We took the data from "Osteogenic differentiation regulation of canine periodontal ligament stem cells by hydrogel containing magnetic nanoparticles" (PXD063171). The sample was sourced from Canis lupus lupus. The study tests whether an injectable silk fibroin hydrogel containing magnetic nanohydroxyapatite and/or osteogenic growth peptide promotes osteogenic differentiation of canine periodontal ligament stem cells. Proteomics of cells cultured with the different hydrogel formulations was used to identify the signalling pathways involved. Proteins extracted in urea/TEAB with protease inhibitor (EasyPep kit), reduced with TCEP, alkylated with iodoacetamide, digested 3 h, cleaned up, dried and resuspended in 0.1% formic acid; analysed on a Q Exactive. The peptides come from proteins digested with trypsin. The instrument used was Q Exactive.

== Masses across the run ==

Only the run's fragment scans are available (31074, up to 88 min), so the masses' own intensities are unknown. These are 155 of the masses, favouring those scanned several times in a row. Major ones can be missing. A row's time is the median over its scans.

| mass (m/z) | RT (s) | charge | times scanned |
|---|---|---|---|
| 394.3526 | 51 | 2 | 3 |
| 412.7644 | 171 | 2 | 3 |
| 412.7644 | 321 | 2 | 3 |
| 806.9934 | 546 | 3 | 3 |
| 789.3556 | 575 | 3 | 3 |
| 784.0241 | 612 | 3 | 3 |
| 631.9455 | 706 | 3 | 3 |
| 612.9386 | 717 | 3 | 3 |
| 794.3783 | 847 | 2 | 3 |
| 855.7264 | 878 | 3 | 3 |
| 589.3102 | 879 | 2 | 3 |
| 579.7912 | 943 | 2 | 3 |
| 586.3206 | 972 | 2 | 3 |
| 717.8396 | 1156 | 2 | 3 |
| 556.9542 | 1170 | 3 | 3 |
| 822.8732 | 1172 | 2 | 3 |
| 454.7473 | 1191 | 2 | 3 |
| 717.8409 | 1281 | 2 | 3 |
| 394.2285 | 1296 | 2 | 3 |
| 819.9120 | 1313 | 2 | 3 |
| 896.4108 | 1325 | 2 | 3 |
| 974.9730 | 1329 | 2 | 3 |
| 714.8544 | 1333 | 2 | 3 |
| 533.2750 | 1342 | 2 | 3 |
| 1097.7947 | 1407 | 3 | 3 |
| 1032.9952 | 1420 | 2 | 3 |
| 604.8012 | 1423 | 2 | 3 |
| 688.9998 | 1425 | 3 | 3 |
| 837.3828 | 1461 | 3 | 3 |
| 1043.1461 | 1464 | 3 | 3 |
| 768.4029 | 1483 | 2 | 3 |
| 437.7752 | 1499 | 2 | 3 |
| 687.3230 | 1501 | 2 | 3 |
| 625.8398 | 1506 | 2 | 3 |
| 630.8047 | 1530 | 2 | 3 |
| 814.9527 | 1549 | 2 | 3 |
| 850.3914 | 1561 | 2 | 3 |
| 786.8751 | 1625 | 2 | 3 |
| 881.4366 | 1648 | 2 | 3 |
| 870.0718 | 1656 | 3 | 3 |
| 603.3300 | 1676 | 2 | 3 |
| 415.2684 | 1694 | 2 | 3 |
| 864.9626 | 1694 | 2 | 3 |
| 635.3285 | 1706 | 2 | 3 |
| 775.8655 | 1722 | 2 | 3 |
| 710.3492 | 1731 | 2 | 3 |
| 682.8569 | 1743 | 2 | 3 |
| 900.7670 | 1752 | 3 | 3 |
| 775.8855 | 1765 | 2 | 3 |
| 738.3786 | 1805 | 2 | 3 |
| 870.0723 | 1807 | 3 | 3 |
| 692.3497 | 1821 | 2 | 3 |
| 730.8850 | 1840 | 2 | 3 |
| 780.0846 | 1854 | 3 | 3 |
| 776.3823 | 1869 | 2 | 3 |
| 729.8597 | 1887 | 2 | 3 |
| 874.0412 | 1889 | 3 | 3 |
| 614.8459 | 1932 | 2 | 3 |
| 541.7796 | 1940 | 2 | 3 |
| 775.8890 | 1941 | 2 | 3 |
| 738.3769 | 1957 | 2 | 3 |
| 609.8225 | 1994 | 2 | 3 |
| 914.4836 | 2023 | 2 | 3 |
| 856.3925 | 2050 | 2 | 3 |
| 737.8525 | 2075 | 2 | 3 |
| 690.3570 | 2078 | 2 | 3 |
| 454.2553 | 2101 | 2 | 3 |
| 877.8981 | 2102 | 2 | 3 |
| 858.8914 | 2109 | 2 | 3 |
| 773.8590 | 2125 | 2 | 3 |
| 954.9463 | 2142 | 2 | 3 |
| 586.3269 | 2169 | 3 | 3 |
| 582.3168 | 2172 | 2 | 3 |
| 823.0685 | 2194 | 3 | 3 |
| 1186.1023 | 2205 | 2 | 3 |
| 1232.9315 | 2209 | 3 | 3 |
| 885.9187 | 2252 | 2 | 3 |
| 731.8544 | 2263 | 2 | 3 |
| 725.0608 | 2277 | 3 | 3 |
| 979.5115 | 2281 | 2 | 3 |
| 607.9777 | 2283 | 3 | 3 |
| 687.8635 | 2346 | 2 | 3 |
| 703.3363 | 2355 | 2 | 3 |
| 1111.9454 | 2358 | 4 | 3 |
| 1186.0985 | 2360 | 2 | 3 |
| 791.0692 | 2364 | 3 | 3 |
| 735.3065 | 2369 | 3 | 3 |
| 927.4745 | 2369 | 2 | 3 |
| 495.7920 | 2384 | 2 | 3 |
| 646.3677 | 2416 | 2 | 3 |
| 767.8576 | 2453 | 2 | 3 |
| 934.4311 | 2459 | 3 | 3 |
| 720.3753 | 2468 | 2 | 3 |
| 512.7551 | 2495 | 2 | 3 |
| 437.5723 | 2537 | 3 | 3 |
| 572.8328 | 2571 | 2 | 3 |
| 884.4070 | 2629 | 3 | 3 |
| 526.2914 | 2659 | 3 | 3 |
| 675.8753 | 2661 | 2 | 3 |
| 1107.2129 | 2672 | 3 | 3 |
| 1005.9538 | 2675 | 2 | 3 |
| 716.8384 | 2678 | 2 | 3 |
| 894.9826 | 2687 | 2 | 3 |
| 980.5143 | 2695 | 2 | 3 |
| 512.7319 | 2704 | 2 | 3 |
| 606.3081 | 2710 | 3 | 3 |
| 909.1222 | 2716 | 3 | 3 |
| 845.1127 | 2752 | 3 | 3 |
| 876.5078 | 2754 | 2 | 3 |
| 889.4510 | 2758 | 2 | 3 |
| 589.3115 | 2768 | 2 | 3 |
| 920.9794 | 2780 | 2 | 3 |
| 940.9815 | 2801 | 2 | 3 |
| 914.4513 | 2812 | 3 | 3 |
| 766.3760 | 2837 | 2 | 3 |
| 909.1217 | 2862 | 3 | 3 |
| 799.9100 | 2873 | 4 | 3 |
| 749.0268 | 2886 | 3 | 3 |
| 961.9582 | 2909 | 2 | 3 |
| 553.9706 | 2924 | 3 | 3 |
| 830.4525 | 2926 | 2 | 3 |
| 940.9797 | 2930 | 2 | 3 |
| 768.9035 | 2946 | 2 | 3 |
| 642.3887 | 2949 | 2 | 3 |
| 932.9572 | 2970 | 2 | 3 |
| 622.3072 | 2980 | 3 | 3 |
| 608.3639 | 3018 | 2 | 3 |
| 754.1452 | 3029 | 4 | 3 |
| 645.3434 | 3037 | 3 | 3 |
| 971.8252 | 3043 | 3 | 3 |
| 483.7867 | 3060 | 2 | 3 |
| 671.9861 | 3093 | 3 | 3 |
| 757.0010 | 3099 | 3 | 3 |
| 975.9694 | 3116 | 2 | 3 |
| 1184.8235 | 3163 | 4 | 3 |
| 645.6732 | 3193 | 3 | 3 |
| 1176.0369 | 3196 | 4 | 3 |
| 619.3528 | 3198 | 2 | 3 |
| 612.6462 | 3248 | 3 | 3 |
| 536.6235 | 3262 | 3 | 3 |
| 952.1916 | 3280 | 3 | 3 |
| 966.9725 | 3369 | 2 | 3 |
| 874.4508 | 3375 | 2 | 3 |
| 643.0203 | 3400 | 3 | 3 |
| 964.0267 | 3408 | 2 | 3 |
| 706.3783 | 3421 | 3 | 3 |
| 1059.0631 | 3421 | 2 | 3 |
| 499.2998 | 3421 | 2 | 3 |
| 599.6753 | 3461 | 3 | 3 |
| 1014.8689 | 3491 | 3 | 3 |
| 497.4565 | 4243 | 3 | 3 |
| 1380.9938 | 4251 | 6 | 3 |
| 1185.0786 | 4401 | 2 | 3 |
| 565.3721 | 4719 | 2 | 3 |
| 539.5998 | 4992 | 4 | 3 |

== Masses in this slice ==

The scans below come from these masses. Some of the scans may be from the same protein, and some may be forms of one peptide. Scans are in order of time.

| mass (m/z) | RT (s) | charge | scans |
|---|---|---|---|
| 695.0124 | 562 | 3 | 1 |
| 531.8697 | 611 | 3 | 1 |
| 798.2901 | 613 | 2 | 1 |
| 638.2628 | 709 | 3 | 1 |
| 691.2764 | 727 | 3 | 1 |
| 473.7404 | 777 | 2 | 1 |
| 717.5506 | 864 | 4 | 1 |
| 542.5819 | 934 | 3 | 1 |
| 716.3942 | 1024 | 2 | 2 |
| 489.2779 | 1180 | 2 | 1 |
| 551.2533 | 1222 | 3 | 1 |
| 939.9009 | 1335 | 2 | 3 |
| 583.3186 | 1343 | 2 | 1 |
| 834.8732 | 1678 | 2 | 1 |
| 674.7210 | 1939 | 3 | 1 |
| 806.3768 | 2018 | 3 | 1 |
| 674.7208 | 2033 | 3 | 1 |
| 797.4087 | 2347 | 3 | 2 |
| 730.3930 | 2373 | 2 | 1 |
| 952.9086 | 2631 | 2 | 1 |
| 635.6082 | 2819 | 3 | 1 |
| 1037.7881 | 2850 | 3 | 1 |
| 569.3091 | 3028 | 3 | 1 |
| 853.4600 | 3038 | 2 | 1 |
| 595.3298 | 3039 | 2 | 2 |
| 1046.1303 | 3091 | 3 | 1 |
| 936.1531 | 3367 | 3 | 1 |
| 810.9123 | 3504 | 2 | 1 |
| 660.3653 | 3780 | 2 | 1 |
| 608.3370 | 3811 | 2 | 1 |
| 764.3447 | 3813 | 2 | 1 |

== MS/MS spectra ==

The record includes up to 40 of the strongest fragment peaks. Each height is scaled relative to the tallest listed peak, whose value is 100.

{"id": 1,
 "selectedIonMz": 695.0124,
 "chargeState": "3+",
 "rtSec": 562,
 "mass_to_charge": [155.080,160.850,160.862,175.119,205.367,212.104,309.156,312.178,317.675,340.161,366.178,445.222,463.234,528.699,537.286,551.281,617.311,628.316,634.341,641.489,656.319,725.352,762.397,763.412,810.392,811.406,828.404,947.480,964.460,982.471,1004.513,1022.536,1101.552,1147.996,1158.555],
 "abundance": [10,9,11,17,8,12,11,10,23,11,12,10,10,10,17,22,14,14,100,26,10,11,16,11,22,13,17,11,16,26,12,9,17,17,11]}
Candidates:
  GPGPGPGPGPGPGPGGQQPPQHR - 98%
From: PDZ domain-containing protein (A0A8C0S9N3)
Fragment ions: 155.080 = b2; 175.119 = y1; 212.104 = b3; 309.156 = b4; 312.178 = y2; 317.675 = y5^2+; 340.161 = internal PGGQ; 366.178 = b5; 445.222 = b6-18; 463.234 = b6; 537.286 = y4; 551.281 = y10^2+; 617.311 = b8; 628.316 = y12^2+; 634.341 = y5; 656.319 = b9-18; 725.352 = y15-17^2+; 762.397 = y6; 810.392 = b11-18; 828.404 = b11; 947.480 = y8; 964.460 = b13-18; 982.471 = b13; 1004.513 = y9; 1101.552 = y10; 1158.555 = y11

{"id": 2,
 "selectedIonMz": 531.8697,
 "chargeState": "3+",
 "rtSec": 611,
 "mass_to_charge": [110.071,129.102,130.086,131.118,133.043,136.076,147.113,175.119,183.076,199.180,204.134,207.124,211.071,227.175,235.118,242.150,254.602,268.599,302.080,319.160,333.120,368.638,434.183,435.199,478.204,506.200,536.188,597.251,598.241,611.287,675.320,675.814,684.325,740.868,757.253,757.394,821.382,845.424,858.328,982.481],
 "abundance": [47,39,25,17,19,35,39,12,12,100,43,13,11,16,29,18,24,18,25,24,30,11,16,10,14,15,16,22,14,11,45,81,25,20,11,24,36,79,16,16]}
Candidates:
  [+26.0157]-C[+57.0215]DPHEATC[+57.0215]YDDGK - 90%
From: Fibronectin (FN1, Q28275)
Fragment ions: 110.071 = H immonium; 129.102 = y1-18; 130.086 = y1-17; 133.043 = C(cam) immonium; 136.076 = Y immonium; 147.113 = y1; 204.134 = y2; 268.599 = b4^2+; 302.080 = b2; 319.160 = y3; 333.120 = b5^2+; 368.638 = b6^2+; 434.183 = y4; 435.199 = internal PHEA; 536.188 = b4; 597.251 = y5; 598.241 = y10^2+; 858.328 = y7

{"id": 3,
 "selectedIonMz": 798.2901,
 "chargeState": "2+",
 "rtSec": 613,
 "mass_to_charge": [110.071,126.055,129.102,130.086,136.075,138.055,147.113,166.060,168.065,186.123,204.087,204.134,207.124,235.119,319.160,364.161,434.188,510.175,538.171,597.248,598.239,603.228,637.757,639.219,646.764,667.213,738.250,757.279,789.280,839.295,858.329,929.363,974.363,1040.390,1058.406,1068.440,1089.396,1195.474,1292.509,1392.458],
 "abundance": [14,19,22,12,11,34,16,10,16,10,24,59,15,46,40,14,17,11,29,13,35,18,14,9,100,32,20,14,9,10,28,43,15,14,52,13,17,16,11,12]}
Relative to scan 2, this peptide measures about 1.98 Da heavier. Shared peaks include scan 2's y1, y2, y3, y4, y5, y7 and y10^2+. Moved by the same mass: that scan's b4 to 538.171.
Candidates:
  [+27.9949]-C[+57.0215]DPHEATC[+57.0215]YDDGK - 85%
From: Fibronectin (FN1, Q28275)
Fragment ions: 110.071 = H immonium; 129.102 = y1-18; 130.086 = y1-17; 136.075 = Y immonium; 147.113 = y1; 186.123 = y2-18; 204.134 = y2; 207.124 = internal PH-28; 235.119 = internal PH; 319.160 = y3; 364.161 = internal PHE; 434.188 = y4; 510.175 = a4; 538.171 = b4; 597.248 = y5; 598.239 = y10^2+; 637.757 = y11-18^2+; 639.219 = b10^2+; 646.764 = y11^2+; 667.213 = b5; 738.250 = b6; 757.279 = y6; 789.280 = p-18^2+; 839.295 = b7; 858.329 = y7; 929.363 = y8; 1040.390 = y9-18; 1058.406 = y9; 1195.474 = y10; 1292.509 = y11; 1392.458 = b11

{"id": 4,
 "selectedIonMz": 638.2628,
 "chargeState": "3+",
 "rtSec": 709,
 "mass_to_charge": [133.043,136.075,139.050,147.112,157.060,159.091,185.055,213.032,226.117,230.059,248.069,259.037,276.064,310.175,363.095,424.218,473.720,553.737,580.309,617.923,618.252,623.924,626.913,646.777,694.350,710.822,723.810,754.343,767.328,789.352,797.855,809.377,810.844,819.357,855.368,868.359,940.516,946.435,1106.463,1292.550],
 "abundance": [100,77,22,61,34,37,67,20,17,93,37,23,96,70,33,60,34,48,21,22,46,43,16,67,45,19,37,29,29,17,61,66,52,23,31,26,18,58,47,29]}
Candidates:
  C[+57.0215]DSSK[+43.0058]WC[+57.0215]HDNGVNYK - 75%
From: Fibronectin (FN1, Q28275), if the peptide is right
Fragment ions: 133.043 = a1; 136.075 = Y immonium; 147.112 = y1; 159.091 = W immonium; 248.069 = a2; 276.064 = b2; 310.175 = y2; 363.095 = b3; 424.218 = y3; 473.720 = y8^2+; 553.737 = y9^2+; 580.309 = y5; 646.777 = y10^2+; 694.350 = y6; 723.810 = y11-17^2+; 767.328 = y12-17^2+; 809.377 = y7; 810.844 = y13-17^2+; 819.357 = y13^2+; 868.359 = y14-17^2+; 946.435 = y8; 1106.463 = y9; 1292.550 = y10

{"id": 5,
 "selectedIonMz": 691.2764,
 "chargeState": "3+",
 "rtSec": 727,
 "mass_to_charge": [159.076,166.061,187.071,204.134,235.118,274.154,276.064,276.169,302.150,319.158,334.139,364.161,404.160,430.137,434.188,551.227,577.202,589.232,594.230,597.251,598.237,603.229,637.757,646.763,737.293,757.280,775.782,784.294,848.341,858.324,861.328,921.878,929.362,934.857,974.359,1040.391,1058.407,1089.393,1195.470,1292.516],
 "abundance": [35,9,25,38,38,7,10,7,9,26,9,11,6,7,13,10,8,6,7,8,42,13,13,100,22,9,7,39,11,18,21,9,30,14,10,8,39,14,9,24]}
Against scan 3, this peptide measures about 476.24 Da heavier. Recurring here: that scan's y6, y7, y8, y9, y10, y10^2+, y11 and y11^2+.
Candidates:
  GEFK[+43.0058]C[+57.0215]DPHEATC[+57.0215]YDDGK - 90%
From: Fibronectin (FN1, Q28275)
Fragment ions: 159.076 = a2; 187.071 = b2; 204.134 = y2; 235.118 = internal PH; 276.064 = internal C[+57.0215]D; 319.158 = y3; 334.139 = b3; 364.161 = internal PHE; 434.188 = y4; 589.232 = y10-18^2+; 594.230 = internal FK[+43.0058]C[+57.0215]D; 597.251 = y5; 598.237 = y10^2+; 637.757 = y11-18^2+; 646.763 = y11^2+; 757.280 = y6; 775.782 = y13-17^2+; 784.294 = y13^2+; 858.324 = y7; 861.328 = y14-17^2+; 929.362 = y8; 1040.391 = y9-18; 1058.407 = y9; 1195.470 = y10; 1292.516 = y11

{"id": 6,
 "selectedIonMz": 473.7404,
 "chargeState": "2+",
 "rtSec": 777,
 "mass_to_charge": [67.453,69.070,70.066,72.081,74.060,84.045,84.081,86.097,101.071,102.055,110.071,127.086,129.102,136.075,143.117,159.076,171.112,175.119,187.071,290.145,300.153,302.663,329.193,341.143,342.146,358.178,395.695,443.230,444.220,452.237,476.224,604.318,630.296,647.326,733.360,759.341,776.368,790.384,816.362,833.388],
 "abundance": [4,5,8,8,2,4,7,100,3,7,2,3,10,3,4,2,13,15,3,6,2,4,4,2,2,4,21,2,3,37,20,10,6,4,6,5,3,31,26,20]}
Candidates:
  IGEK[+43.0058]WDR - 90%
From: Fibronectin (FN1, Q28275)
Fragment ions: 84.045 = E-18 immonium; 86.097 = L/I immonium; 102.055 = E immonium; 143.117 = a2; 159.076 = internal GE-28; 171.112 = b2; 175.119 = y1; 187.071 = internal GE; 290.145 = y2; 300.153 = b3; 476.224 = y3; 630.296 = y4-17; 647.326 = y4; 759.341 = y5-17; 776.368 = y5; 816.362 = y6-17; 833.388 = y6

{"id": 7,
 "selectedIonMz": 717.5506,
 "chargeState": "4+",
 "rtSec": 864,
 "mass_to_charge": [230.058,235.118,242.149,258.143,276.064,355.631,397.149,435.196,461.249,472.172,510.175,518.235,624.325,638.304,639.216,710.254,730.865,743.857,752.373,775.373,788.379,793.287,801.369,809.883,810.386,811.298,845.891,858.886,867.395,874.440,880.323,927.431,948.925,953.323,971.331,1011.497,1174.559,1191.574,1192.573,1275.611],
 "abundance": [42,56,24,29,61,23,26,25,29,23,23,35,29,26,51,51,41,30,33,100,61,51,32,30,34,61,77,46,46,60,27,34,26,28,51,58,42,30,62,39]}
Candidates:
  C[+57.0215]DPHEATC[+57.0215]YDDGK[+43.0058]TYHVGEQWQK - 85%
From: Fibronectin (FN1, Q28275)
Fragment ions: 235.118 = internal PH; 258.143 = y2-17; 276.064 = b2; 355.631 = b6^2+; 397.149 = b7-18^2+; 435.196 = internal PHEA; 461.249 = y3; 510.175 = b4; 638.304 = y10^2+; 639.216 = b5; 710.254 = b6; 743.857 = y12-17^2+; 752.373 = y12^2+; 775.373 = y6; 793.287 = b7-18; 801.369 = y13-17^2+; 809.883 = y13^2+; 810.386 = y13^2+ isotope; 811.298 = b7; 858.886 = y14-17^2+; 867.395 = y14^2+; 874.440 = y7; 948.925 = y15^2+; 953.323 = b8-18; 971.331 = b8; 1011.497 = y8; 1174.559 = y9; 1275.611 = y10

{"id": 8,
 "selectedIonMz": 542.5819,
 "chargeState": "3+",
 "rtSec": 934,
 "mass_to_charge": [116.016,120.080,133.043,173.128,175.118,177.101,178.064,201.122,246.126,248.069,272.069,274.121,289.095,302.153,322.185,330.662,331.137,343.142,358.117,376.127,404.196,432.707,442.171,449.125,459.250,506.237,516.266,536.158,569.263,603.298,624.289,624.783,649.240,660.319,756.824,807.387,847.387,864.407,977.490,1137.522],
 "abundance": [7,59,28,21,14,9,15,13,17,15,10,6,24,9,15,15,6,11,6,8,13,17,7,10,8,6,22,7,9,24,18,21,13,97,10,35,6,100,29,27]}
Candidates:
  LSC[+57.0215]QC[+57.0215]LGFGSGHFR - 99%
From: Fibronectin (FN1, Q28275)
Fragment ions: 120.080 = F immonium; 133.043 = C(cam) immonium; 173.128 = a2; 175.118 = y1; 201.122 = b2; 246.126 = internal C[+57.0215]L-28; 248.069 = internal SC[+57.0215]; 274.121 = internal C[+57.0215]L; 289.095 = internal C[+57.0215]Q; 302.153 = y5^2+; 322.185 = y2; 330.662 = y6^2+; 343.142 = b3-18; 358.117 = internal SC[+57.0215]Q-18; 376.127 = internal SC[+57.0215]Q; 404.196 = y7^2+; 432.707 = y8^2+; 449.125 = internal C[+57.0215]QC[+57.0215]; 516.266 = y4; 536.158 = internal SC[+57.0215]QC[+57.0215]; 569.263 = y10^2+; 603.298 = y5; 624.289 = y11-18^2+; 624.783 = y11-17^2+; 649.240 = b5; 660.319 = y6; 756.824 = y13^2+; 807.387 = y7; 847.387 = y8-17; 864.407 = y8; 977.490 = y9; 1137.522 = y10

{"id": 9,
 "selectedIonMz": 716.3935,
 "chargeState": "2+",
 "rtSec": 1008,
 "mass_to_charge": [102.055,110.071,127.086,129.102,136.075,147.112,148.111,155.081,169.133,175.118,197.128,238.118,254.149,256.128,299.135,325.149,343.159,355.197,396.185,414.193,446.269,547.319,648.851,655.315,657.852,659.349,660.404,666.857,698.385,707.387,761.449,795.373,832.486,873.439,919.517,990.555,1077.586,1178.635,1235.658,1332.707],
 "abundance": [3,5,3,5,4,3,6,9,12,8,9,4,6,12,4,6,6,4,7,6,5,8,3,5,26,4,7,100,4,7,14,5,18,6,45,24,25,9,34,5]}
Candidates:
  VPGTSASATLTGLTR - 99%
From: Fibronectin (FN1, Q28275)
Fragment ions: 127.086 = internal PG-28; 155.081 = internal PG; 169.133 = a2; 175.118 = y1; 197.128 = b2; 238.118 = internal PGT-18; 254.149 = b3; 256.128 = internal PGT; 343.159 = internal PGTS; 355.197 = b4; 446.269 = y4; 547.319 = y5; 657.852 = y14-18^2+; 660.404 = y6; 666.857 = y14^2+; 707.387 = p-18^2+; 761.449 = y7; 832.486 = y8; 919.517 = y9; 990.555 = y10; 1077.586 = y11; 1178.635 = y12; 1235.658 = y13; 1332.707 = y14

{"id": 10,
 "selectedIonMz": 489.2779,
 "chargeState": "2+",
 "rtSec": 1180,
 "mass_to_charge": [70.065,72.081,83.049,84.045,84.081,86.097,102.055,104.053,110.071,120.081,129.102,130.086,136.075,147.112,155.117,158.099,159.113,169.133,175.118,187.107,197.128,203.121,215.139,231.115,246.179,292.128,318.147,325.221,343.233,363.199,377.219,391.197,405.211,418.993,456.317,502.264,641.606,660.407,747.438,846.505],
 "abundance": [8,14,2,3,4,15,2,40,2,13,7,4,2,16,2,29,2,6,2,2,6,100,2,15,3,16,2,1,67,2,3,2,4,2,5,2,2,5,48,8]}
Candidates:
  MVSGFIPVK - 99%
From: Pregnancy zone protein-like (LOC611458, A0A8P0NTM6)
Fragment ions: 70.065 = P immonium; 72.081 = V immonium; 84.081 = K-17 immonium; 86.097 = L/I immonium; 104.053 = M immonium; 120.081 = F immonium; 129.102 = y1-18; 130.086 = y1-17; 147.112 = y1; 159.113 = internal VS-28; 169.133 = internal PV-28; 187.107 = internal VS; 197.128 = internal PV; 203.121 = a2; 231.115 = b2; 246.179 = y2; 292.128 = internal SGF; 318.147 = b3; 325.221 = y3-18; 343.233 = y3; 391.197 = internal VSGF; 405.211 = internal SGFI; 456.317 = y4; 660.407 = y6; 747.438 = y7; 846.505 = y8

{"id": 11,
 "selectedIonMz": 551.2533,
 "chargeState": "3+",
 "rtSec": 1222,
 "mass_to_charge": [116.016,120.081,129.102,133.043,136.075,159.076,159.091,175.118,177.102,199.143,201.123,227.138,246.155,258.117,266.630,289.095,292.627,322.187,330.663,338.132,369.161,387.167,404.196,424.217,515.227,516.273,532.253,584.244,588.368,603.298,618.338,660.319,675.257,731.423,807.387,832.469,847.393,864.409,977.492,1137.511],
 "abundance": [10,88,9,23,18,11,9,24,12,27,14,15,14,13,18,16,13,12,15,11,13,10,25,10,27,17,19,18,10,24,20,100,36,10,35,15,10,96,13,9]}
Relative to scan 8, the neutral mass is about 26.01 Da heavier. The peaks in common include that scan's y2, y5, y6, y6^2+, y7, y7^2+, y8 and y9. Moved by the same mass: scan 8's b2 to 227.138, b5 to 675.257.
Candidates:
  [+26.0157]-LSC[+57.0215]QC[+57.0215]LGFGSGHFR - 90%
From: Fibronectin (FN1, Q28275)
Fragment ions: 120.081 = F immonium; 133.043 = C(cam) immonium; 175.118 = y1; 199.143 = a2; 227.138 = b2; 289.095 = internal C[+57.0215]Q; 322.187 = y2; 330.663 = y6^2+; 369.161 = b3-18; 387.167 = b3; 404.196 = y7^2+; 515.227 = b4; 603.298 = y5; 660.319 = y6; 675.257 = b5; 807.387 = y7; 864.409 = y8; 977.492 = y9

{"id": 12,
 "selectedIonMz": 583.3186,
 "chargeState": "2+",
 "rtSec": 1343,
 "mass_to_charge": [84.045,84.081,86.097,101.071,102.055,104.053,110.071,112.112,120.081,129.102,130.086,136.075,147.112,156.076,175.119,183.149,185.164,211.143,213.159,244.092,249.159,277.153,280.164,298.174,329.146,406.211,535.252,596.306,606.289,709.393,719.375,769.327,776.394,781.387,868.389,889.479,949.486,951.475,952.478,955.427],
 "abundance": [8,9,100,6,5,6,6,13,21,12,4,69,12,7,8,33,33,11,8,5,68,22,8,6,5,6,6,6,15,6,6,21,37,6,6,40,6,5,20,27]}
Candidates:
  YIIGIAEQMK - 99%
From: Tumor necrosis factor receptor superfamily member 6 (A0A8C0SZF0)
Fragment ions: 84.045 = E-18 immonium; 84.081 = K-17 immonium; 86.097 = L/I immonium; 101.071 = Q immonium; 102.055 = E immonium; 104.053 = M immonium; 129.102 = y1-18; 130.086 = y1-17; 136.075 = Y immonium; 147.112 = y1; 249.159 = a2; 277.153 = b2; 329.146 = internal AEQ; 406.211 = y3; 535.252 = y4; 606.289 = y5; 719.375 = y6; 776.394 = y7; 889.479 = y8

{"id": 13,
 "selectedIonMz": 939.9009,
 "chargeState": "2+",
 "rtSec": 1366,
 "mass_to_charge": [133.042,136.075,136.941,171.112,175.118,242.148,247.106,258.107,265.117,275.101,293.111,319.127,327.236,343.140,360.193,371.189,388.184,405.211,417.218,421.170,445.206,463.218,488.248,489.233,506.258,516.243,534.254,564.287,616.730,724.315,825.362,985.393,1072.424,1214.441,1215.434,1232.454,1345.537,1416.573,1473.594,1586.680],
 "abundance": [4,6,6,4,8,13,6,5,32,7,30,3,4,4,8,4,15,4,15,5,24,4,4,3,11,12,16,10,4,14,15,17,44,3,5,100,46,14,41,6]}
Candidates:
  EYLGAIC[+57.0215]SC[+57.0215]TC[+57.0215]FGGQR - 99%
From: Fibronectin (FN1, Q28275)
Fragment ions: 133.042 = C(cam) immonium; 136.075 = Y immonium; 171.112 = internal LG; 175.118 = y1; 242.148 = internal LGA; 265.117 = a2; 275.101 = b2-18; 293.111 = b2; 360.193 = y3; 388.184 = b3-18; 405.211 = internal YLGA; 417.218 = y4; 445.206 = b4-18; 463.218 = b4; 506.258 = a5; 516.243 = b5-18; 534.254 = b5; 564.287 = y5; 616.730 = y10^2+; 724.315 = y6; 825.362 = y7; 985.393 = y8; 1072.424 = y9; 1214.441 = y10-18; 1215.434 = y10-17; 1232.454 = y10; 1345.537 = y11; 1416.573 = y12; 1473.594 = y13; 1586.680 = y14

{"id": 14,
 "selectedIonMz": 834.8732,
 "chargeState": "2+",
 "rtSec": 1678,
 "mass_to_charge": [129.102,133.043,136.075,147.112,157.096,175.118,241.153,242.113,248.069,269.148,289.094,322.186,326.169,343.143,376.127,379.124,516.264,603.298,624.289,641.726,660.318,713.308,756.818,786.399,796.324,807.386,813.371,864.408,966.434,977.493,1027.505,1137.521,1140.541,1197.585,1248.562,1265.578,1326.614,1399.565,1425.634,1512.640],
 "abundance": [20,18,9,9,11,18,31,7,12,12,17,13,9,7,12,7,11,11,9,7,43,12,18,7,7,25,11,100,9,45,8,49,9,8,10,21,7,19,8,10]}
Compared with scan 8, the neutral mass is about 43.01 Da heavier. Recurring here: that scan's y4, y5, y6, y7, y8, y9, y10 and y13^2+.
Candidates:
  [+43.0058]-LSC[+57.0215]QC[+57.0215]LGFGSGHFR - 85%
From: Fibronectin (FN1, Q28275)
Fragment ions: 129.102 = a1; 133.043 = C(cam) immonium; 157.096 = b1; 175.118 = y1; 248.069 = internal SC[+57.0215]; 289.094 = internal C[+57.0215]Q; 322.186 = y2; 376.127 = internal SC[+57.0215]Q; 516.264 = y4; 603.298 = y5; 624.289 = y11-18^2+; 660.318 = y6; 713.308 = y12^2+; 756.818 = y13^2+; 807.386 = y7; 864.408 = y8; 977.493 = y9; 1137.521 = y10; 1248.562 = y11-17; 1265.578 = y11; 1512.640 = y13

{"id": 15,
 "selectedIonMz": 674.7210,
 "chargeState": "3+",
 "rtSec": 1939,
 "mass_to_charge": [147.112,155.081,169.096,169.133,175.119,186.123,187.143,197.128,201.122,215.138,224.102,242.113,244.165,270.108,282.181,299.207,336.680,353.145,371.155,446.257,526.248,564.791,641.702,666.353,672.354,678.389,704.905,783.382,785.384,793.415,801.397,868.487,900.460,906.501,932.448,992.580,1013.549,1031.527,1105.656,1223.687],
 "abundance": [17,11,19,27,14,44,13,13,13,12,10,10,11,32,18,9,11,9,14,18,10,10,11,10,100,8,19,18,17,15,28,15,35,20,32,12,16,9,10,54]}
Candidates:
  QKDTVVKPLLVEPEGIEK - 90%
From: Pregnancy zone protein-like (LOC611458, A0A8P0NTM6)
Fragment ions: 147.112 = y1; 201.122 = internal TV; 336.680 = y6^2+; 446.257 = y4; 526.248 = internal PEGIE; 672.354 = y6; 783.382 = y7-18; 801.397 = y7; 900.460 = y8; 992.580 = b9-17; 1013.549 = y9; 1105.656 = b10-17; 1223.687 = y11

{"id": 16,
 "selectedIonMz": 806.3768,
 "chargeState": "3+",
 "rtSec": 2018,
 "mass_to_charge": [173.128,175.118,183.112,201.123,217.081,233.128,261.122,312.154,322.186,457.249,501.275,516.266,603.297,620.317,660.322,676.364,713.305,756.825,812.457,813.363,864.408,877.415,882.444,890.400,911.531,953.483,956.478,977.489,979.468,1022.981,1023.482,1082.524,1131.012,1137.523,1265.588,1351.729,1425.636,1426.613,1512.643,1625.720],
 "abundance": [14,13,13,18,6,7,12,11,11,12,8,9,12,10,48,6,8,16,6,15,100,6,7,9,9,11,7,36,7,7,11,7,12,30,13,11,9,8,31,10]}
Candidates: no peptide assigned

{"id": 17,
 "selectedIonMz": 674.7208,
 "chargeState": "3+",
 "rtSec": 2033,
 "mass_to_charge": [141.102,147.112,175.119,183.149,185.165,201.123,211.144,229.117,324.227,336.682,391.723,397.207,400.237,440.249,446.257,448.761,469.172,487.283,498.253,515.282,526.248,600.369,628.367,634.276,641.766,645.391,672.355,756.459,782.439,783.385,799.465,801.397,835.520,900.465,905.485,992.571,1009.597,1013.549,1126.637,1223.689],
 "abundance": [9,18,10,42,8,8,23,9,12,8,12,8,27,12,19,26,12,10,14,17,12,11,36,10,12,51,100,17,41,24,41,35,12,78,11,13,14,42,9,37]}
Same precursor as scan 15, but 2 min later. Recurring here: that scan's y1, y4, y6, y6^2+, y7, y8, y9 and y11.
Candidates:
  QKDTVVKPLLVEPEGIEK - 90%
From: Pregnancy zone protein-like (LOC611458, A0A8P0NTM6)
Fragment ions: 147.112 = y1; 183.149 = internal PL-28; 201.123 = internal TV; 211.144 = internal PL; 229.117 = internal VE; 324.227 = internal PLL; 336.682 = y6^2+; 391.723 = b7-17^2+; 397.207 = internal PEGI; 400.237 = b7^2+; 440.249 = b8-17^2+; 446.257 = y4; 448.761 = b8^2+; 526.248 = internal PEGIE; 672.355 = y6; 782.439 = b7-17; 783.385 = y7-18; 799.465 = b7; 801.397 = y7; 900.465 = y8; 992.571 = b9-17; 1009.597 = b9; 1013.549 = y9; 1126.637 = y10; 1223.689 = y11

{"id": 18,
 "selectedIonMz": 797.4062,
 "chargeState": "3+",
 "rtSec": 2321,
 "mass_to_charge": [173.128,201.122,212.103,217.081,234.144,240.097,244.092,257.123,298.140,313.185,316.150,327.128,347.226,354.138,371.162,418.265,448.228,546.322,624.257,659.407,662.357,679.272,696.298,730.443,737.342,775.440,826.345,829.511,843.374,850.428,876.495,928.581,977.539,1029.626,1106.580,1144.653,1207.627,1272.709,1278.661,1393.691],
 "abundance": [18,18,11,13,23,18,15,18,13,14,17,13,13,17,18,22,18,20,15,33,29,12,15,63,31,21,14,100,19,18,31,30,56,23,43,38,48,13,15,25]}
Candidates: no peptide assigned

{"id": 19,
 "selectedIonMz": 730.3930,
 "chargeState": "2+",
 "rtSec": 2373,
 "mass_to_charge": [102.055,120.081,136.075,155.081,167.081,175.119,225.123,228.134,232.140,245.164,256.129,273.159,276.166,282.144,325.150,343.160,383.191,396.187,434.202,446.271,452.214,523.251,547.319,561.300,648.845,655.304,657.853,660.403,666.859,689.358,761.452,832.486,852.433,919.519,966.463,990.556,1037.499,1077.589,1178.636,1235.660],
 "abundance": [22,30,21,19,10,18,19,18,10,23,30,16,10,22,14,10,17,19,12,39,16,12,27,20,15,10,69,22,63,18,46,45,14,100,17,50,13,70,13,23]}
Against scan 9, the neutral mass is about 28.00 Da heavier. The peaks in common include that scan's y7, y8, y9, y10, y11, y12, y13 and y14^2+. Shifted by that mass: that scan's b2 to 225.123, b3 to 282.144, b4 to 383.191.
Candidates:
  [+27.9949]-VPGTSASATLTGLTR - 90%
From: Fibronectin (FN1, Q28275)
Fragment ions: 155.081 = internal PG; 175.119 = y1; 225.123 = b2; 256.129 = internal PGT; 276.166 = y2; 282.144 = b3; 343.160 = internal PGTS; 383.191 = b4; 446.271 = y4; 452.214 = b5-18; 523.251 = b6-18; 547.319 = y5; 657.853 = y14-18^2+; 660.403 = y6; 666.859 = y14^2+; 761.452 = y7; 832.486 = y8; 919.519 = y9; 990.556 = y10; 1077.589 = y11; 1178.636 = y12; 1235.660 = y13

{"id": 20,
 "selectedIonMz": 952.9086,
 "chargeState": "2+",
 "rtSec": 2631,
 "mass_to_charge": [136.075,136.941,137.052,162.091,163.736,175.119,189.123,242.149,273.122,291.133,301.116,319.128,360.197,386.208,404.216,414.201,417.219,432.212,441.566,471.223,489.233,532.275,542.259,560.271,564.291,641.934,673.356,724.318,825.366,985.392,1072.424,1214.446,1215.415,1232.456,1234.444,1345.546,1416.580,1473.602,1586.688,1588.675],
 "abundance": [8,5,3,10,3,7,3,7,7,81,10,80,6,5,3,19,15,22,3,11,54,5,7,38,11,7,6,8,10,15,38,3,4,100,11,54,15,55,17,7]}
Against scan 13, the neutral mass is about 26.02 Da heavier. The peaks in common include that scan's y7, y8, y9, y10, y11, y12, y13 and y14. Moved by the same mass: that scan's b2 to 319.128, b4 to 489.233, b5 to 560.271.
Candidates:
  [+26.0157]-EYLGAIC[+57.0215]SC[+57.0215]TC[+57.0215]FGGQR - 85%
From: Fibronectin (FN1, Q28275)
Fragment ions: 136.075 = Y immonium; 175.119 = y1; 242.149 = internal LGA; 291.133 = a2; 301.116 = b2-18; 319.128 = b2; 360.197 = y3; 404.216 = a3; 414.201 = b3-18; 417.219 = y4; 432.212 = b3; 471.223 = b4-18; 489.233 = b4; 532.275 = a5; 542.259 = b5-18; 560.271 = b5; 564.291 = y5; 673.356 = b6; 724.318 = y6; 825.366 = y7; 985.392 = y8; 1072.424 = y9; 1214.446 = y10-18; 1232.456 = y10; 1345.546 = y11; 1416.580 = y12; 1473.602 = y13; 1586.688 = y14

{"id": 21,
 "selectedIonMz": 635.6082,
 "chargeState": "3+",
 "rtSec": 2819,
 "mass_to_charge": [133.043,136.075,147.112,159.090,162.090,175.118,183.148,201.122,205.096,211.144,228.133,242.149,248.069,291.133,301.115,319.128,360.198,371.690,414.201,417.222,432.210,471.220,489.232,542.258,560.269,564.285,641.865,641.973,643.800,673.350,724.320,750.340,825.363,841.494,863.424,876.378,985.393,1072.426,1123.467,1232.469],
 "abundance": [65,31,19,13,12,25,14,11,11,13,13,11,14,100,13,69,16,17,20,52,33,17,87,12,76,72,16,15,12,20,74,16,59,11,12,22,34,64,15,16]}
Same neutral mass as scan 20, in a different charge state, but 3 min later. Shared peaks include scan 20's y3, y4, y5, y6, y7, y8, y9 and y10.
Candidates:
  [+26.0157]-EYLGAIC[+57.0215]SC[+57.0215]TC[+57.0215]FGGQR - 85%
From: Fibronectin (FN1, Q28275)
Fragment ions: 133.043 = C(cam) immonium; 136.075 = Y immonium; 175.118 = y1; 205.096 = internal FG; 242.149 = internal LGA; 248.069 = internal C[+57.0215]S; 291.133 = a2; 301.115 = b2-18; 319.128 = b2; 360.198 = y3; 414.201 = b3-18; 417.222 = y4; 432.210 = b3; 471.220 = b4-18; 489.232 = b4; 542.258 = b5-18; 560.269 = b5; 564.285 = y5; 673.350 = b6; 724.320 = y6; 825.363 = y7; 985.393 = y8; 1072.426 = y9; 1232.469 = y10

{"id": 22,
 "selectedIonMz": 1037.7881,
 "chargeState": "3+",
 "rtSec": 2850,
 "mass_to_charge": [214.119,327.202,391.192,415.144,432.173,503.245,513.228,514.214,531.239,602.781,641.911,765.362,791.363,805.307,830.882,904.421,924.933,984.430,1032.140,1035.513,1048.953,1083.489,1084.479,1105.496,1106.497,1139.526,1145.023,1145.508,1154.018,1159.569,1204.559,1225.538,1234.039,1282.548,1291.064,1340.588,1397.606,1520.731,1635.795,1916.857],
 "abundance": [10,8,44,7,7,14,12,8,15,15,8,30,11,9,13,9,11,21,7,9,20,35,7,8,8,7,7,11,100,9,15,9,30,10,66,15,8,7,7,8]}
Candidates:
  TN[+0.9840]TNVNC[+57.0215]PIEC[+57.0215]FMPLDVQADREDSRE - 95%
From: Fibronectin (FN1, Q28275)
Fragment ions: 214.119 = internal NV; 391.192 = y3; 415.144 = b4-17; 432.173 = b4; 503.245 = a5; 513.228 = b5-18; 514.214 = b5-17; 531.239 = b5; 602.781 = y10^2+; 765.362 = y13^2+; 791.363 = y6; 805.307 = b7; 830.882 = y14^2+; 904.421 = y15^2+; 984.430 = y16^2+; 1048.953 = y17^2+; 1105.496 = y9; 1106.497 = y9 isotope; 1145.023 = y19-18^2+; 1145.508 = y19-17^2+; 1154.018 = y19^2+; 1204.559 = y10; 1225.538 = y20-17^2+; 1234.039 = y20^2+; 1282.548 = y21-17^2+; 1291.064 = y21^2+; 1340.588 = y22^2+; 1397.606 = y23^2+

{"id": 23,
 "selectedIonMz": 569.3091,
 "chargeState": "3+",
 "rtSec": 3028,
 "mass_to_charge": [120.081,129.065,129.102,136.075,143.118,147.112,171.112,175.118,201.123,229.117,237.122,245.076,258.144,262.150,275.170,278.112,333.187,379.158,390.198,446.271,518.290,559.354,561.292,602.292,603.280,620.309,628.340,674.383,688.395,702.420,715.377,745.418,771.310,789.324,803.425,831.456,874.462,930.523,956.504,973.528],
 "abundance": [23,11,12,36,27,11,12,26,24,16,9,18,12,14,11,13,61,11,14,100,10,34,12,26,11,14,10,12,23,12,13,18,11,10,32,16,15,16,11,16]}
Candidates:
  GATYNIIVEALK[+43.0058]DQK - 90%
From: Fibronectin (FN1, Q28275)
Fragment ions: 129.065 = b2; 129.102 = y1-18; 136.075 = Y immonium; 147.112 = y1; 258.144 = y2-17; 275.170 = y2; 379.158 = internal TYN; 390.198 = y3; 561.292 = y4; 602.292 = b6-18; 603.280 = b6-17; 620.309 = b6; 674.383 = y5; 715.377 = b7-18; 745.418 = y6; 874.462 = y7; 956.504 = y8-17; 973.528 = y8

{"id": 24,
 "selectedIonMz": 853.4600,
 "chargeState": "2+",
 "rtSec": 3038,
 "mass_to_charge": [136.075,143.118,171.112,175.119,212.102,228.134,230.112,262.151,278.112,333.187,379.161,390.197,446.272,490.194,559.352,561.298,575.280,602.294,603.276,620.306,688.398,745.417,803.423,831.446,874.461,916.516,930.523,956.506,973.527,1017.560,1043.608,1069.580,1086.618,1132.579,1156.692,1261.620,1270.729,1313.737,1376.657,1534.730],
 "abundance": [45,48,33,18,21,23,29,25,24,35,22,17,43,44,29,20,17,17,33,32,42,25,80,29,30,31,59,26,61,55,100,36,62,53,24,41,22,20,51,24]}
Same neutral mass as scan 23, in a different charge state and at about the same time. The peaks in common include scan 23's b6, y3, y4, y6, y7 and y8.
Candidates:
  GATYNIIVEALK[+43.0058]DQK - 90%
From: Fibronectin (FN1, Q28275)
Fragment ions: 136.075 = Y immonium; 212.102 = b3-18; 230.112 = b3; 379.161 = internal TYN; 390.197 = y3; 490.194 = b5-17; 561.298 = y4; 602.294 = b6-18; 603.276 = b6-17; 620.306 = b6; 745.417 = y6; 874.461 = y7; 956.506 = y8-17; 973.527 = y8; 1069.580 = y9-17; 1086.618 = y9; 1313.737 = y11

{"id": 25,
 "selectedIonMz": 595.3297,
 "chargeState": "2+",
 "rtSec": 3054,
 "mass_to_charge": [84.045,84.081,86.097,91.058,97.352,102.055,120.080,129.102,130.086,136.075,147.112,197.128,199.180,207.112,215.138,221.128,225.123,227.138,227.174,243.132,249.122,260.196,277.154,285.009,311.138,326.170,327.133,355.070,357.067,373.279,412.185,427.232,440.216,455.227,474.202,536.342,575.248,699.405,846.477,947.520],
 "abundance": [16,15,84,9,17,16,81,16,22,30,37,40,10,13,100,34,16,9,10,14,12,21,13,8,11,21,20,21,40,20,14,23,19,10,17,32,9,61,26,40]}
Candidates:
  ELTFYYLIK - 99%
From: Pregnancy zone protein-like (LOC611458, A0A8P0NTM6)
Fragment ions: 84.045 = E-18 immonium; 84.081 = K-17 immonium; 86.097 = L/I immonium; 102.055 = a1; 120.080 = F immonium; 129.102 = y1-18; 130.086 = y1-17; 136.075 = Y immonium; 147.112 = y1; 199.180 = internal LI-28; 215.138 = a2; 221.128 = internal TF-28; 225.123 = b2-18; 227.174 = internal LI; 243.132 = b2; 249.122 = internal TF; 260.196 = y2; 277.154 = internal YL; 311.138 = internal FY; 326.170 = b3-18; 327.133 = internal YY; 373.279 = y3; 412.185 = internal TFY; 440.216 = internal YYL; 474.202 = internal FYY; 536.342 = y4; 575.248 = internal TFYY; 699.405 = y5; 846.477 = y6; 947.520 = y7

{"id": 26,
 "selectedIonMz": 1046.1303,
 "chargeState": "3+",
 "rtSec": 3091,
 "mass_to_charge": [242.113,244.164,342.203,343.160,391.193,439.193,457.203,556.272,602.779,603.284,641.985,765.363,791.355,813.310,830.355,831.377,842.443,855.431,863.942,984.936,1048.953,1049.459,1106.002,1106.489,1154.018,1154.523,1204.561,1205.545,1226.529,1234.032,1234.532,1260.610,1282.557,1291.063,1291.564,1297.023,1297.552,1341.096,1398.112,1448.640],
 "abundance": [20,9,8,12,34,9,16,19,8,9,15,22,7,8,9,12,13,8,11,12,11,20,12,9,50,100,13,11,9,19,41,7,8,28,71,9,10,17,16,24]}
Candidates:
  [+26.0157]-TNTNVNC[+57.0215]PIEC[+57.0215]FMPLDVQADREDSRE - 40%
From: Fibronectin (FN1, Q28275), if the peptide is right
Fragment ions: 242.113 = b2; 343.160 = b3; 391.193 = y3; 439.193 = b4-18; 457.203 = b4; 556.272 = b5; 602.779 = y10^2+; 603.284 = y10^2+ isotope; 765.363 = y13^2+; 791.355 = y6; 813.310 = b7-17; 830.355 = b7; 1048.953 = y17^2+; 1049.459 = y17^2+ isotope; 1154.018 = y19^2+; 1154.523 = y19^2+ isotope; 1204.561 = y10; 1234.032 = y20^2+; 1234.532 = y20^2+ isotope; 1282.557 = y21-17^2+; 1291.063 = y21^2+; 1291.564 = y21^2+ isotope

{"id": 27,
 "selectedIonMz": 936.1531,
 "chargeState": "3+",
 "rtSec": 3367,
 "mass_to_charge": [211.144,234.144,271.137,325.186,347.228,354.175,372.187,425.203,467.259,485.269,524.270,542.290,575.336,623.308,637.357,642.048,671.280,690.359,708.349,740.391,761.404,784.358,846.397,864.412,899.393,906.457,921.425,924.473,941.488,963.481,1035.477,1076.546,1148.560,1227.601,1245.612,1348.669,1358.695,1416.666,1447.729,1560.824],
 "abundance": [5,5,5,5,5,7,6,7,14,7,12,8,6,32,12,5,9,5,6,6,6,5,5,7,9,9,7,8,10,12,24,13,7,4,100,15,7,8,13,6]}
Candidates:
  GNVTLGPTPSPPTEVIPINC[+57.0215]ADIDLSK with an M+1 precursor - 99%
From: Tumor necrosis factor receptor superfamily member 6 (A0A8C0SZF0)
Fragment ions: 211.144 = internal IP; 234.144 = y2; 271.137 = b3; 325.186 = internal PIN; 347.228 = y3; 354.175 = b4-18; 372.187 = b4; 425.203 = internal PPTE; 467.259 = b5-18; 485.269 = b5; 524.270 = internal PPTEV; 542.290 = b6; 575.336 = y5; 623.308 = y11^2+; 637.357 = internal PPTEVI; 671.280 = internal PINC[+57.0215]AD; 690.359 = y6; 740.391 = b8; 761.404 = y7; 906.457 = b10-18; 921.425 = y8; 924.473 = b10; 941.488 = y17^2+; 1035.477 = y9; 1148.560 = y10; 1227.601 = y11-18; 1245.612 = y11; 1348.669 = b14; 1358.695 = y12; 1447.729 = b15; 1560.824 = b16

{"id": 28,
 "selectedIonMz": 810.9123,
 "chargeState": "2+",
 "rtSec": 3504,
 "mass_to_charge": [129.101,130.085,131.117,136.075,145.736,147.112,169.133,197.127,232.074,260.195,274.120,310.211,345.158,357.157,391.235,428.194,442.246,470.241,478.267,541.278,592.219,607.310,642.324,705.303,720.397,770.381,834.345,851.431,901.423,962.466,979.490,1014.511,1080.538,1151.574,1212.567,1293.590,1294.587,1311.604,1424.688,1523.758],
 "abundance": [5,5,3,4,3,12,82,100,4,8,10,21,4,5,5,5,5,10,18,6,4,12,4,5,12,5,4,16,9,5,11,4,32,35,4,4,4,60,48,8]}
Candidates:
  PVIC[+57.0215]ATQMLESMIK - 90%
From: Pyruvate kinase (PKM, A0A8C0YZD9)
Fragment ions: 129.101 = y1-18; 130.085 = y1-17; 147.112 = y1; 169.133 = a2; 197.127 = b2; 232.074 = internal C[+57.0215]A; 260.195 = y2; 274.120 = internal IC[+57.0215]; 310.211 = b3; 345.158 = internal IC[+57.0215]A; 391.235 = y3; 442.246 = a4; 470.241 = b4; 478.267 = y4; 541.278 = b5; 607.310 = y5; 642.324 = b6; 720.397 = y6; 770.381 = b7; 851.431 = y7; 901.423 = b8; 962.466 = y8-17; 979.490 = y8; 1014.511 = b9; 1080.538 = y9; 1151.574 = y10; 1212.567 = b11-18; 1293.590 = y11-18; 1294.587 = y11-17; 1311.604 = y11; 1424.688 = y12; 1523.758 = y13

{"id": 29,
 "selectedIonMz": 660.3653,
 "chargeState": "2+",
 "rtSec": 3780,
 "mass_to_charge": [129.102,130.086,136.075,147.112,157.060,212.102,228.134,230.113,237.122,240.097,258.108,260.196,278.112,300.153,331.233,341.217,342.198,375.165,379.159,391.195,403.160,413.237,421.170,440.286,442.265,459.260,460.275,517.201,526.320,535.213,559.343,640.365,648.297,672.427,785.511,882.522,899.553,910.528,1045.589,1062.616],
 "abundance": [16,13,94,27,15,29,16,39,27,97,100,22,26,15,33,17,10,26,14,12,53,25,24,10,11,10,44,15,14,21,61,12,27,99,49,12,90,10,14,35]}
Candidates:
  [+27.9949]-GATYNIIVEALK - 90%
From: Fibronectin (FN1, Q28275)
Fragment ions: 129.102 = y1-18; 130.086 = y1-17; 136.075 = Y immonium; 147.112 = y1; 157.060 = b2; 228.134 = internal NI; 230.113 = a3; 240.097 = b3-18; 258.108 = b3; 260.196 = y2; 278.112 = internal YN; 300.153 = internal VEA; 331.233 = y3; 341.217 = internal NII; 379.159 = internal TYN; 391.195 = internal YNI; 403.160 = b4-18; 413.237 = internal IVEA; 421.170 = b4; 440.286 = internal NIIV; 442.265 = y4-18; 460.275 = y4; 517.201 = b5-18; 535.213 = b5; 559.343 = y5; 648.297 = b6; 672.427 = y6; 785.511 = y7; 882.522 = y8-17; 899.553 = y8; 1045.589 = y9-17; 1062.616 = y9

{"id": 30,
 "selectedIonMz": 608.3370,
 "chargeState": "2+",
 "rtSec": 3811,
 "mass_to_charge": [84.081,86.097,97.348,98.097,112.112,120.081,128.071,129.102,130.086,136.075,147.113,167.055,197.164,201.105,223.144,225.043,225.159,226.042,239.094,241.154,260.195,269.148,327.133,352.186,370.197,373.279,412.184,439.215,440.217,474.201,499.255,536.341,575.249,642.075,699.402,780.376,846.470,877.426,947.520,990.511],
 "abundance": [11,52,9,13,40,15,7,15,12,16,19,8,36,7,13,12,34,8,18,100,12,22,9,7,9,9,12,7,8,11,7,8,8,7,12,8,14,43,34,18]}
Against scan 25, the neutral mass is about 26.01 Da heavier. Shared peaks include scan 25's y1, y2, y3, y4, y5, y6 and y7. Moved by the same mass: that scan's b2 to 269.148.
Candidates:
  [+26.0157]-ELTFYYLIK - 85%
From: Pregnancy zone protein-like (LOC611458, A0A8P0NTM6)
Fragment ions: 84.081 = K-17 immonium; 86.097 = L/I immonium; 120.081 = F immonium; 128.071 = a1; 129.102 = y1-18; 130.086 = y1-17; 136.075 = Y immonium; 147.113 = y1; 241.154 = a2; 260.195 = y2; 269.148 = b2; 327.133 = internal YY; 352.186 = b3-18; 370.197 = b3; 373.279 = y3; 412.184 = internal TFY; 440.217 = internal YYL; 474.201 = internal FYY; 499.255 = b4-18; 536.341 = y4; 575.249 = internal TFYY; 699.402 = y5; 846.470 = y6; 947.520 = y7

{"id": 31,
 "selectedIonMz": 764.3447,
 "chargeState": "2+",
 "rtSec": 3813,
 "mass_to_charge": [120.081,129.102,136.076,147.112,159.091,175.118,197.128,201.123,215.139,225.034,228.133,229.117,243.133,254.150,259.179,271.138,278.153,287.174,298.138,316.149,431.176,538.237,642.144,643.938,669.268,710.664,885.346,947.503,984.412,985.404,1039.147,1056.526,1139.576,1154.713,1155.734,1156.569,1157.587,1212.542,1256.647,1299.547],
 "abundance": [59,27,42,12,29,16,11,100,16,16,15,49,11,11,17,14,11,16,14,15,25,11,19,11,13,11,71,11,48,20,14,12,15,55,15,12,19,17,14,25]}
Candidates:
  DLSDLVSEMEMMK - 99%
From: Fibroblast growth factor receptor 3 (FGFR3, A0A8I3NS74)
Fragment ions: 129.102 = y1-18; 147.112 = y1; 201.123 = a2; 229.117 = b2; 278.153 = y2; 298.138 = b3-18; 316.149 = b3; 431.176 = b4; 538.237 = y4; 669.268 = y5; 885.346 = y7; 984.412 = y8; 1212.542 = y10; 1299.547 = y11

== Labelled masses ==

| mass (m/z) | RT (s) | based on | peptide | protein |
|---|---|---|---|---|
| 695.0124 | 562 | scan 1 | GPGPGPGPGPGPGPGGQQPPQHR | PDZ domain-containing protein (A0A8C0S9N3) |
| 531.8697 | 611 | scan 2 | [+26.0157]-C[+57.0215]DPHEATC[+57.0215]YDDGK | FN1 |
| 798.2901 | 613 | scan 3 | [+27.9949]-C[+57.0215]DPHEATC[+57.0215]YDDGK | FN1 |
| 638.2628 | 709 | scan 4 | C[+57.0215]DSSK[+43.0058]WC[+57.0215]HDNGVNYK (uncertain) | FN1, if the peptide is right |
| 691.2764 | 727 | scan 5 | GEFK[+43.0058]C[+57.0215]DPHEATC[+57.0215]YDDGK | FN1 |
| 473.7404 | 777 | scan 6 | IGEK[+43.0058]WDR | FN1 |
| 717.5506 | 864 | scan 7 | C[+57.0215]DPHEATC[+57.0215]YDDGK[+43.0058]TYHVGEQWQK | FN1 |
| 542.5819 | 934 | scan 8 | LSC[+57.0215]QC[+57.0215]LGFGSGHFR | FN1 |
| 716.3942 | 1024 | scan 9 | VPGTSASATLTGLTR | FN1 |
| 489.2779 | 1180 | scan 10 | MVSGFIPVK | Pregnancy zone protein-like (A0A8P0NTM6) |
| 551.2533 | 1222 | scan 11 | [+26.0157]-LSC[+57.0215]QC[+57.0215]LGFGSGHFR | FN1 |
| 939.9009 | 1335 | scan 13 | EYLGAIC[+57.0215]SC[+57.0215]TC[+57.0215]FGGQR | FN1 |
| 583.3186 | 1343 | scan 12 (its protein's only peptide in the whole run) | YIIGIAEQMK | Tumor necrosis factor receptor superfamily member 6 (A0A8C0SZF0) (rests on one peptide) |
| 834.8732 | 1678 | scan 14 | [+43.0058]-LSC[+57.0215]QC[+57.0215]LGFGSGHFR | FN1 |
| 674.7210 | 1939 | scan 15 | QKDTVVKPLLVEPEGIEK | Pregnancy zone protein-like (A0A8P0NTM6) |
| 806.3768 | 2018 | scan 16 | no label | - |
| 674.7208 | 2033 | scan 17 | QKDTVVKPLLVEPEGIEK | Pregnancy zone protein-like (A0A8P0NTM6) |
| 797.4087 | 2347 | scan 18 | no label | - |
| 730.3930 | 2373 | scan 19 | [+27.9949]-VPGTSASATLTGLTR | FN1 |
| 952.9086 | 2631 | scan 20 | [+26.0157]-EYLGAIC[+57.0215]SC[+57.0215]TC[+57.0215]FGGQR | FN1 |
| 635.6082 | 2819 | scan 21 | [+26.0157]-EYLGAIC[+57.0215]SC[+57.0215]TC[+57.0215]FGGQR | FN1 |
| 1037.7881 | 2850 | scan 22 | TN[+0.9840]TNVNC[+57.0215]PIEC[+57.0215]FMPLDVQADREDSRE | FN1 |
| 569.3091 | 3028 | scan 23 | GATYNIIVEALK[+43.0058]DQK | FN1 |
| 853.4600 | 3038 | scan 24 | GATYNIIVEALK[+43.0058]DQK | FN1 |
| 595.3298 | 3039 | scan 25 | ELTFYYLIK | Pregnancy zone protein-like (A0A8P0NTM6) |
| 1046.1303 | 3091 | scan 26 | [+26.0157]-TNTNVNC[+57.0215]PIEC[+57.0215]FMPLDVQADREDSRE (only a guess) | FN1, if the peptide is right |
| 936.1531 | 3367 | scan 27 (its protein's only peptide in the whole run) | GNVTLGPTPSPPTEVIPINC[+57.0215]ADIDLSK with an M+1 precursor | Tumor necrosis factor receptor superfamily member 6 (A0A8C0SZF0) (rests on one peptide) |
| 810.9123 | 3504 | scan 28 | PVIC[+57.0215]ATQMLESMIK | PKM |
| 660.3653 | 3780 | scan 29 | [+27.9949]-GATYNIIVEALK | FN1 |
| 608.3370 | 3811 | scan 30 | [+26.0157]-ELTFYYLIK | Pregnancy zone protein-like (A0A8P0NTM6) |
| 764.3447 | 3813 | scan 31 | DLSDLVSEMEMMK | FGFR3 |

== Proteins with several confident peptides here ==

- Scans 2, 3, 5, 6, 7, 8, 9, 11, 13, 14, 19, 20, 21, 22, 23, 24 and 29: 10 peptides of Fibronectin (FN1, Q28275). These scans cover residues 1984-2013, 2054-2067, 2083-2089, 2107-2149 and 2183-2208 of its 2208 residues. Scans 4 and 26 may belong here too.
- Scans 10, 15, 17, 25 and 30: 3 peptides of Pregnancy zone protein-like (LOC611458, A0A8P0NTM6). These scans cover residues 489-497, 898-915 and 1387-1395 of its 1478 residues.
- Scans 12 and 27: 2 peptides of Tumor necrosis factor receptor superfamily member 6 (A0A8C0SZF0). These scans cover residues 268-304 of its 383 residues.